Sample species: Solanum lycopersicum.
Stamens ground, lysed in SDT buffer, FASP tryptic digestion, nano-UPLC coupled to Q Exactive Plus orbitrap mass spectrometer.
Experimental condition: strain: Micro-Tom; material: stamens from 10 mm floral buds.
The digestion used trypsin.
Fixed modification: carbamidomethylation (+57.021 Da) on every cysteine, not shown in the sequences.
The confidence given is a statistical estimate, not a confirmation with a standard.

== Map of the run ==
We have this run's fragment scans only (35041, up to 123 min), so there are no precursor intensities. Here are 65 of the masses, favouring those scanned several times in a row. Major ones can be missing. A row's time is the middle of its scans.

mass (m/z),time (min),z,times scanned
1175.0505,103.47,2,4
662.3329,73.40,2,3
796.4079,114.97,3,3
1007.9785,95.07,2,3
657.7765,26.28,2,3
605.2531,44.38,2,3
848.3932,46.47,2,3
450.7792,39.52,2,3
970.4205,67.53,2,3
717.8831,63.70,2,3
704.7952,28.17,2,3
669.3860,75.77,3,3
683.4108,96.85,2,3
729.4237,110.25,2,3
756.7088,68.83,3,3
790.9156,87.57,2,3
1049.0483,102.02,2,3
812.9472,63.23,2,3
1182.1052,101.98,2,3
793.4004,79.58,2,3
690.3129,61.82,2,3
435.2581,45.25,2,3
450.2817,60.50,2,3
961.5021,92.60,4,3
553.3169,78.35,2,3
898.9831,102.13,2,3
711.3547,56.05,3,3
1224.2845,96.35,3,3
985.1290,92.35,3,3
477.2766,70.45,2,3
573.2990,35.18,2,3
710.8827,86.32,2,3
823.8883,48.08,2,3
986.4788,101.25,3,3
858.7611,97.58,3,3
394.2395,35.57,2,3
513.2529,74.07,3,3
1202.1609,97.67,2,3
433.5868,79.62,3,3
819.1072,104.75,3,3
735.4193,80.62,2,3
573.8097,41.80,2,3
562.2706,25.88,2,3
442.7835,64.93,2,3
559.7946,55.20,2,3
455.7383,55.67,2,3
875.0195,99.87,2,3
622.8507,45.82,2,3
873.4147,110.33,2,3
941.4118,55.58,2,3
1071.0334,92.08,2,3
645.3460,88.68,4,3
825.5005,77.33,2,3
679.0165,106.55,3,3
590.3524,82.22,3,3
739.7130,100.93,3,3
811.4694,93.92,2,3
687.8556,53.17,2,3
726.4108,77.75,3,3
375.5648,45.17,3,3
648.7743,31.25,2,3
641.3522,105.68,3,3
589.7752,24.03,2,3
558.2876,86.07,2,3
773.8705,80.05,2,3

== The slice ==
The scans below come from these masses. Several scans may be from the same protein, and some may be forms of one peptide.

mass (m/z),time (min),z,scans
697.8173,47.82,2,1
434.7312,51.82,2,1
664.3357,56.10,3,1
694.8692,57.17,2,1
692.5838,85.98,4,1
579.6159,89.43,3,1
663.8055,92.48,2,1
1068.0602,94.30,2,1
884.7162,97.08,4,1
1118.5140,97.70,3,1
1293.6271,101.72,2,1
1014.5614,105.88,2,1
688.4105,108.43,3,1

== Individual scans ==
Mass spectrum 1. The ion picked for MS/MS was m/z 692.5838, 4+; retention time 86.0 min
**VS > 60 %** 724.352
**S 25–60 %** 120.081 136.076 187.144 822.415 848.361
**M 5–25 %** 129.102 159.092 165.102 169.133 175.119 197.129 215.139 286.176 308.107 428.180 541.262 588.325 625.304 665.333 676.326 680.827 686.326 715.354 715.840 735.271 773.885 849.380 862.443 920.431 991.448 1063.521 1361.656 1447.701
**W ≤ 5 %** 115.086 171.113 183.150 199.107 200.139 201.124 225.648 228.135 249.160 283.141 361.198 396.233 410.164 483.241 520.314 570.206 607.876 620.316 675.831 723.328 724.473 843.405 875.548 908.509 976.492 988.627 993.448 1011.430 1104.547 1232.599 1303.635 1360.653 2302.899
Proposed peptide: FCPDSQIYIPVPTWSNHHNIWR 0.99
Protein: Aspartate aminotransferase (LOC101244094, A0A3Q7HD29)
Explained peaks:
imm(F): 120.081
imm(Y): 136.076
imm(W): 159.092
int. PV-CO: 169.133
int. PT-CO: 171.113
y1: 175.119
int. PV: 197.129
int. PT: 199.107
int. NI-CO: 200.139
int. NI: 228.135
b2: 308.107
y2: 361.198
int. PDSQ: 428.180
y11+++: 483.241
int. PDSQI: 541.262
y4: 588.325
y9++: 625.304
y10++: 675.831
y11-H2O++: 715.354
y11-NH3++: 715.840
y11++: 724.352
b6: 735.271
y12++: 773.885
y13++: 822.415
b7: 848.361
y6: 862.443
y7: 976.492
b8: 1011.430
y8: 1063.521
y11: 1447.701

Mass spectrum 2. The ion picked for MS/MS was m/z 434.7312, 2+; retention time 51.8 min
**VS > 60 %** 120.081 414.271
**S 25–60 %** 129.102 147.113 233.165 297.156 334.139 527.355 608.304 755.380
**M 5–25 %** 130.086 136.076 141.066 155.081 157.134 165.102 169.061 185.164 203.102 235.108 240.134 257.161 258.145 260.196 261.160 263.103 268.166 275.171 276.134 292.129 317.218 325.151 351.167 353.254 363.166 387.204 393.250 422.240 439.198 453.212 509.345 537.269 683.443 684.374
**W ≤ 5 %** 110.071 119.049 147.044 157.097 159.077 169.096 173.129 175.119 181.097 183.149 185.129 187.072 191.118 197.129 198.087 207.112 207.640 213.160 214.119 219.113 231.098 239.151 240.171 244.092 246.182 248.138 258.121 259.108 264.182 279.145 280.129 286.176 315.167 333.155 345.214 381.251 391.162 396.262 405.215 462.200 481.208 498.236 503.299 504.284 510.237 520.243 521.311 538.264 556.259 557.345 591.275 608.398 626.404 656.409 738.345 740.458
Proposed peptide: IFADFQK 0.99
Protein: Aspartate aminotransferase (LOC101244094, A0A3Q7HD29)
Explained peaks:
imm(F): 120.081
y1-H2O: 129.102
y1-NH3: 130.086
y1: 147.113
a2: 233.165
y2-H2O: 257.161
y2-NH3: 258.145
b2: 261.160
y2: 275.171
int. FAD: 334.139
int. DFQ: 391.162
y3-NH3: 405.215
y3: 422.240
int. ADFQ: 462.200
int. FADF: 481.208
y4-NH3: 520.243
y4: 537.269
y5-NH3: 591.275
y5: 608.304
y6-NH3: 738.345
y6: 755.380
Apparently also in the isolation window: EGGVLPGIK [z=2] - b2 187.072, b3 244.092, y2 260.196, y3 317.218, y4 414.271, y5 527.355, y7 683.443

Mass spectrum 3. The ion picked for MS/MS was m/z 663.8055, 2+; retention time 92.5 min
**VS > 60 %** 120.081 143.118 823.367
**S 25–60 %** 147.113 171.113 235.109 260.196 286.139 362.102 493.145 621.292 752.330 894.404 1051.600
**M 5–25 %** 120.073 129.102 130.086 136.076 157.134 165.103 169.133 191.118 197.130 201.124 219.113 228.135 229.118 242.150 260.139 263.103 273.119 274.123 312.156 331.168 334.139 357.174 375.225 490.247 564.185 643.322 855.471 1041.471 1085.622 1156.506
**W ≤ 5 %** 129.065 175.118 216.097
Proposed peptide: GLDFAAMMDDIK 0.99
Protein: Aspartate aminotransferase (LOC101244094, A0A3Q7HD29)
Explained peaks:
imm(F): 120.081
y1-H2O: 129.102
y1-NH3: 130.086
a2: 143.118
y1: 147.113
b2: 171.113
int. FA-CO: 191.118
int. LD-CO: 201.124
int. FA: 219.113
int. LD: 229.118
int. DF-CO: 235.109
y2: 260.196
int. DF: 263.103
int. AAM: 274.123
b3: 286.139
int. DFA: 334.139
int. MDD: 362.102
y3: 375.225
y4: 490.247
int. MMDD: 493.145
y5: 621.292
y6: 752.330
y7: 823.367
y8: 894.404
y9: 1041.471
y10: 1156.506

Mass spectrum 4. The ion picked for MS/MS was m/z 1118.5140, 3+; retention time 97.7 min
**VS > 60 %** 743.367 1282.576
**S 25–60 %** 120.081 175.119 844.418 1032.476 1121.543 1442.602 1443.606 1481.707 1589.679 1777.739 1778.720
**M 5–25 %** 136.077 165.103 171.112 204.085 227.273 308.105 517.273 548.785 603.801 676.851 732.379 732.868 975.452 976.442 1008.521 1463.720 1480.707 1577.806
Proposed peptide: LGSPLSWEHITNQIGMFCYSGMTPEQVDR 0.90
Protein: Aspartate aminotransferase (LOC101244094, A0A3Q7HD29)
Explained peaks:
imm(F): 120.081
imm(Y): 136.077
b2: 171.112
y1: 175.119
int. FC: 308.105
y4: 517.273
y6: 743.367
y7: 844.418
y8: 975.452
y9: 1032.476
y11: 1282.576
y12: 1442.602
y12 iso1: 1443.606
b13: 1463.720
y13: 1589.679
y15: 1777.739

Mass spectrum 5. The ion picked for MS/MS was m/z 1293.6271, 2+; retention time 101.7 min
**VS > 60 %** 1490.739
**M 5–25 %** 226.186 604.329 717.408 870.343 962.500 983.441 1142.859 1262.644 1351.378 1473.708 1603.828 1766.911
Proposed peptide: IAGGFNMEYLPMGGSVNMIQESLK 0.90
Protein: Aspartate aminotransferase (LOC101244094, A0A3Q7HD29)
Explained peaks:
y5: 604.329
y6: 717.408
y8: 962.500
b9: 983.441
y12: 1262.644
y14-NH3: 1473.708
y14: 1490.739
y15: 1603.828
y16: 1766.911

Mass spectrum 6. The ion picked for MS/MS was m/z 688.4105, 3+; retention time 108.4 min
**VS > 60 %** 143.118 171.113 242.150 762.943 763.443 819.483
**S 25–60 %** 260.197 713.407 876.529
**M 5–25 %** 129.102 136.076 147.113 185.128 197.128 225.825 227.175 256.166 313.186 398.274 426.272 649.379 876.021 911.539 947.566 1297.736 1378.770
Proposed peptide: GLAALLVQGLSGRPVEEILK 0.90
Protein: Fe-S metabolism associated domain-containing protein (A0A3Q7J4Y3)
Explained peaks:
y1-H2O: 129.102
a2: 143.118
y1: 147.113
b2: 171.113
int. LA: 185.128
int. PV: 197.128
int. LL: 227.175
b3: 242.150
int. LAA: 256.166
y2: 260.197
b4: 313.186
a5: 398.274
b5: 426.272
y12++: 649.379
y13++: 713.407
y14++: 762.943
y14++ iso1: 763.443
y15++: 819.483
y16++: 876.021
y17++: 911.539
y12: 1297.736

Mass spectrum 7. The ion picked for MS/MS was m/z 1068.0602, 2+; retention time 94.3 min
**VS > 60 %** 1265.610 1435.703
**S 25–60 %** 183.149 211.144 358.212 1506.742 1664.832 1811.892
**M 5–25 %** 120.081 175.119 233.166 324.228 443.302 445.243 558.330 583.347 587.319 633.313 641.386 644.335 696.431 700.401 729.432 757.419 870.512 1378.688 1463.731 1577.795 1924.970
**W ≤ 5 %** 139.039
Proposed peptide: not identified

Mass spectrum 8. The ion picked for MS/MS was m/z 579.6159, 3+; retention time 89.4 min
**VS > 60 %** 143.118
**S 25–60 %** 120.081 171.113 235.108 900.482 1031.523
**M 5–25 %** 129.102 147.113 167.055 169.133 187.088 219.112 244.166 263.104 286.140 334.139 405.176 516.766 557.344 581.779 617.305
Relative to scan 3, the neutral mass is about 410.23 Da heavier. Recurring here: scan 3's b2, b3 and y1. Moved by the same mass: that scan's y4 to 900.482 (y8 here), y5 to 1031.523 (y9 here).
Proposed peptide: GLDFAAMMDDIKNAPK 0.99
Protein: Aspartate aminotransferase (LOC101244094, A0A3Q7HD29)
Explained peaks:
imm(F): 120.081
y1-H2O: 129.102
a2: 143.118
y1: 147.113
b2: 171.113
int. FA: 219.112
int. DF-CO: 235.108
y2: 244.166
int. DF: 263.104
b3: 286.140
int. DFA: 334.139
int. DFAA: 405.176
y5: 557.344
y10++: 581.779
y11++: 617.305
y8: 900.482
y9: 1031.523

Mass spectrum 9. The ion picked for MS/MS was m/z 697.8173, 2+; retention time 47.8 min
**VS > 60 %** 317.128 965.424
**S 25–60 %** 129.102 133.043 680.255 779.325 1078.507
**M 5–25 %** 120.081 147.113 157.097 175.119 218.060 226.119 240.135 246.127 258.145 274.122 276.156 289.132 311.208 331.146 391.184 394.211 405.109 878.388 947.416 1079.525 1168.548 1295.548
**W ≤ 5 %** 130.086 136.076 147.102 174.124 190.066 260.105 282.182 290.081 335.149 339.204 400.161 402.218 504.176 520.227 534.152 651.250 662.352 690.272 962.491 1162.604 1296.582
Proposed peptide: VGCLSVVCEDEK 0.99
Protein: Aspartate aminotransferase (LOC101244094, A0A3Q7HD29)
Explained peaks:
a2: 129.102
y1-NH3: 130.086
imm(C(cam)): 133.043
y1: 147.113
b2: 157.097
int. GC-CO: 190.066
int. GC: 218.060
int. CL-CO: 246.127
y2-H2O: 258.145
int. VC: 260.105
int. CL: 274.122
y2: 276.156
a3: 289.132
int. CE: 290.081
b3: 317.128
int. GCL: 331.146
y3: 391.184
int. CED: 405.109
int. VCED: 504.176
y4: 520.227
int. CEDE: 534.152
y5: 680.255
y6: 779.325
y7: 878.388
y8-H2O: 947.416
y8: 965.424
y9: 1078.507
y11: 1295.548

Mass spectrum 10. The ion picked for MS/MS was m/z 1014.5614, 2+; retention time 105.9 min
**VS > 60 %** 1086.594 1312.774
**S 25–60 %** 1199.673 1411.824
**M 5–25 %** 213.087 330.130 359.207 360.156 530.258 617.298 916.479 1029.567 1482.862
Proposed peptide: VSPDFAVLLGLQQSLTPSR 0.90
Protein: Fe-S metabolism associated domain-containing protein (A0A3Q7J4Y3)
Explained peaks:
int. PD: 213.087
y3: 359.207
int. PDF: 360.156
int. PDFAV: 530.258
b6: 617.298
y8: 916.479
y9: 1029.567
y10: 1086.594
y11: 1199.673
y12: 1312.774
y13: 1411.824
y14: 1482.862

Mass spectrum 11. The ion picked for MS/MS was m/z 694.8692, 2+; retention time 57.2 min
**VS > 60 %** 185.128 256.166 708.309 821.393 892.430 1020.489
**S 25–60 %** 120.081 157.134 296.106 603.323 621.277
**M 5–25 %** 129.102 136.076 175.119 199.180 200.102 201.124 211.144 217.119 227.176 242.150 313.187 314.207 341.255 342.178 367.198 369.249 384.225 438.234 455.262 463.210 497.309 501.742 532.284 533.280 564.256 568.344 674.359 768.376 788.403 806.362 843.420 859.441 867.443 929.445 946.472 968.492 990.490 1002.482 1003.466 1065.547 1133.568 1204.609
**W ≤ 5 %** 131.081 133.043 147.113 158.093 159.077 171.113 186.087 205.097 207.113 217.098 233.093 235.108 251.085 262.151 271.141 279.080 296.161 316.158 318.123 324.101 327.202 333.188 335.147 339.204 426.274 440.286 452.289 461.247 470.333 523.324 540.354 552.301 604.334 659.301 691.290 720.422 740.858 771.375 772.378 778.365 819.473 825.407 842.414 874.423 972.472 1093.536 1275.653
Proposed peptide: IAAIQALSGTGACR 0.99
Protein: Aspartate aminotransferase (LOC101244094, A0A3Q7HD29)
Explained peaks:
int. GT-CO: 131.081
imm(C(cam)): 133.043
a2: 157.134
y1-NH3: 158.093
int. GT: 159.077
y1: 175.119
b2: 185.128
int. QA: 200.102
int. LS: 201.124
int. IQ: 242.150
b3: 256.166
int. AIQ: 313.187
y2-NH3: 318.123
y2: 335.147
a4: 341.255
b4: 369.249
int. AAIQ: 384.225
int. IQAL: 426.274
y4: 463.210
b5: 497.309
y10-H2O++: 501.742
a6: 540.354
y5: 564.256
b6: 568.344
y6: 621.277
y7: 708.309
y8: 821.393
y9-H2O: 874.423
y9: 892.430
y10-H2O: 1002.482
y10-NH3: 1003.466
y10: 1020.489
y11: 1133.568
y12: 1204.609
y13: 1275.653

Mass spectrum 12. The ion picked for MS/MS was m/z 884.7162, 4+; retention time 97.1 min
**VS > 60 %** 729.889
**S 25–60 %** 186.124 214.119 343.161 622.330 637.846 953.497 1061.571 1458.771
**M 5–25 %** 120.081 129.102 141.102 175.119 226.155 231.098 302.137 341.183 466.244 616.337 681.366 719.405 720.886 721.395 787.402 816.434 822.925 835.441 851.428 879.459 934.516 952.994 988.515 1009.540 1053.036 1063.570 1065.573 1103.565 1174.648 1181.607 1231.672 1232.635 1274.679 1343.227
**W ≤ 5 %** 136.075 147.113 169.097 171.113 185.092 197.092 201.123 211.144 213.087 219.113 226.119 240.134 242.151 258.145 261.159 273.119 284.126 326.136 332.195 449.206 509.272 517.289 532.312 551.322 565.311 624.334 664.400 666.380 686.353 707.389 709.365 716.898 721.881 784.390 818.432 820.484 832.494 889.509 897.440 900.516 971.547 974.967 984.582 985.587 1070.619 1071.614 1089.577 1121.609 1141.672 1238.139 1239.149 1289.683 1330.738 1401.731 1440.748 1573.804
Proposed peptide: NVEPAPKDPILGVTEAFLADPSPDKVNVGVGAYR 0.99
Protein: Aspartate aminotransferase (LOC101244094, A0A3Q7HD29)
Explained peaks:
imm(F): 120.081
imm(Y): 136.075
int. PA-CO: 141.102
int. PA: 169.097
int. LG: 171.113
y1: 175.119
int. PS: 185.092
a2: 186.124
b2-NH3: 197.092
int. VT: 201.123
int. PI: 211.144
int. DP: 213.087
b2: 214.119
int. AF: 219.113
int. PK: 226.155
int. TE: 231.098
int. GVT-H2O: 240.134
int. GVT: 258.145
int. FL: 261.159
int. ADP: 284.126
int. TEA: 302.137
b3-NH3: 326.136
int. AFL: 332.195
int. PKD: 341.183
b3: 343.161
int. TEAF: 449.206
y4: 466.244
int. PAPKD: 509.272
int. PKDPI: 551.322
y5: 565.311
b12++: 616.337
y6: 622.330
int. PSPDKV: 624.334
y12++: 637.846
int. PKDPIL: 664.400
y13++: 681.366
b14-H2O++: 707.389
y14-H2O++: 720.886
y7: 721.395
y14++: 729.889
y15++: 787.402
b16++: 816.434
y16++: 822.925
y8: 835.441
b8: 851.428
y17++: 879.459
y9: 934.516
y18++: 952.994
y18++ iso1: 953.497
y19++: 988.515
y20++: 1053.036
b10: 1061.571
y21++: 1103.565
b11: 1174.648
y23++: 1181.607
b12: 1231.672
y24++: 1238.139
y12: 1274.679
b13: 1330.738
y26++: 1343.227
y14-H2O: 1440.748
y14: 1458.771
y15: 1573.804

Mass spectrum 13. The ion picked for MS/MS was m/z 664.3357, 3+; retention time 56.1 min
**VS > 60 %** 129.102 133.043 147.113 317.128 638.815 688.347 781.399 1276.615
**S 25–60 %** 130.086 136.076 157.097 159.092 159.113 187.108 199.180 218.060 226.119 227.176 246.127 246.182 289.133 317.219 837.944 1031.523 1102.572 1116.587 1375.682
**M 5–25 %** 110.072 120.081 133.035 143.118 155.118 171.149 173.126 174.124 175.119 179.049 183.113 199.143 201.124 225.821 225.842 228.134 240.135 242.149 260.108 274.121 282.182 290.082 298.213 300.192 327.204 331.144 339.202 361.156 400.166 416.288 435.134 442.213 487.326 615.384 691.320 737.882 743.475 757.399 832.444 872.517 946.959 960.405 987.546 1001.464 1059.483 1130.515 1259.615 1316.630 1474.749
Compared with scan 9, this peptide measures about 596.37 Da heavier. Shared peaks include that scan's b2, b3 and y1. Shifted by that mass: that scan's y2 to 872.517 (y8 here), y3 to 987.546 (y9 here), y4 to 1116.587 (y10 here), y5 to 1276.615 (y11 here), y6 to 1375.682 (y12 here).
Proposed peptide: VGCLSVVCEDEKQAVAVK 0.99
Protein: Aspartate aminotransferase (LOC101244094, A0A3Q7HD29)
Explained peaks:
a2: 129.102
y1-NH3: 130.086
imm(C(cam)): 133.043
y1: 147.113
b2: 157.097
y3++: 159.113
int. VV-CO: 171.149
int. LS-H2O: 183.113
int. SV: 187.108
int. VV: 199.143
int. LS: 201.124
int. GC: 218.060
int. AVA: 242.149
int. CL-CO: 246.127
y2: 246.182
int. VC: 260.108
int. CL: 274.121
a3: 289.133
int. CE: 290.082
y3-NH3: 300.192
b3: 317.128
y3: 317.219
int. GCL: 331.144
int. CLS: 361.156
y4: 416.288
y5: 487.326
y6: 615.384
y11++: 638.815
y12++: 688.347
y13++: 737.882
y7: 743.475
y14++: 781.399
y15++: 837.944
y8: 872.517
y9: 987.546
y10: 1116.587
y11: 1276.615
y12: 1375.682
y13: 1474.749

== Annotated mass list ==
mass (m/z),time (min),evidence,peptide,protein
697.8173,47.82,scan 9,VGCLSVVCEDEK,Aspartate aminotransferase (A0A3Q7HD29)
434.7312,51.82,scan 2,IFADFQK,Aspartate aminotransferase (A0A3Q7HD29)
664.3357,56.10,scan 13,VGCLSVVCEDEKQAVAVK,Aspartate aminotransferase (A0A3Q7HD29)
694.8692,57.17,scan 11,IAAIQALSGTGACR,Aspartate aminotransferase (A0A3Q7HD29)
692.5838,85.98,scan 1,FCPDSQIYIPVPTWSNHHNIWR,Aspartate aminotransferase (A0A3Q7HD29)
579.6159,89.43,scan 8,GLDFAAMMDDIKNAPK,Aspartate aminotransferase (A0A3Q7HD29)
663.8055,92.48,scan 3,GLDFAAMMDDIK,Aspartate aminotransferase (A0A3Q7HD29)
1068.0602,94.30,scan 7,unassigned,-
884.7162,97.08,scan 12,NVEPAPKDPILGVTEAFLADPSPDKVNVGVGAYR,Aspartate aminotransferase (A0A3Q7HD29)
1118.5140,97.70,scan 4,LGSPLSWEHITNQIGMFCYSGMTPEQVDR,Aspartate aminotransferase (A0A3Q7HD29)
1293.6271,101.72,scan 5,IAGGFNMEYLPMGGSVNMIQESLK,Aspartate aminotransferase (A0A3Q7HD29)
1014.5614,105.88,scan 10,VSPDFAVLLGLQQSLTPSR,Fe-S metabolism associated domain-containing protein (A0A3Q7J4Y3)
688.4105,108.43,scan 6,GLAALLVQGLSGRPVEEILK,Fe-S metabolism associated domain-containing protein (A0A3Q7J4Y3)

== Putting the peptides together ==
- Scans 1, 2, 3, 4, 5, 8, 9, 11, 12 and 13: 10 peptides of Aspartate aminotransferase (LOC101244094, A0A3Q7HD29). These scans cover residues 30-63, 82-105, 120-140, 142-163, 181-196, 281-298 and 358-386 of its 425 residues.
- Scans 6 and 10: 2 peptides of Fe-S metabolism associated domain-containing protein (A0A3Q7J4Y3). These scans cover residues 148-186 of its 353 residues.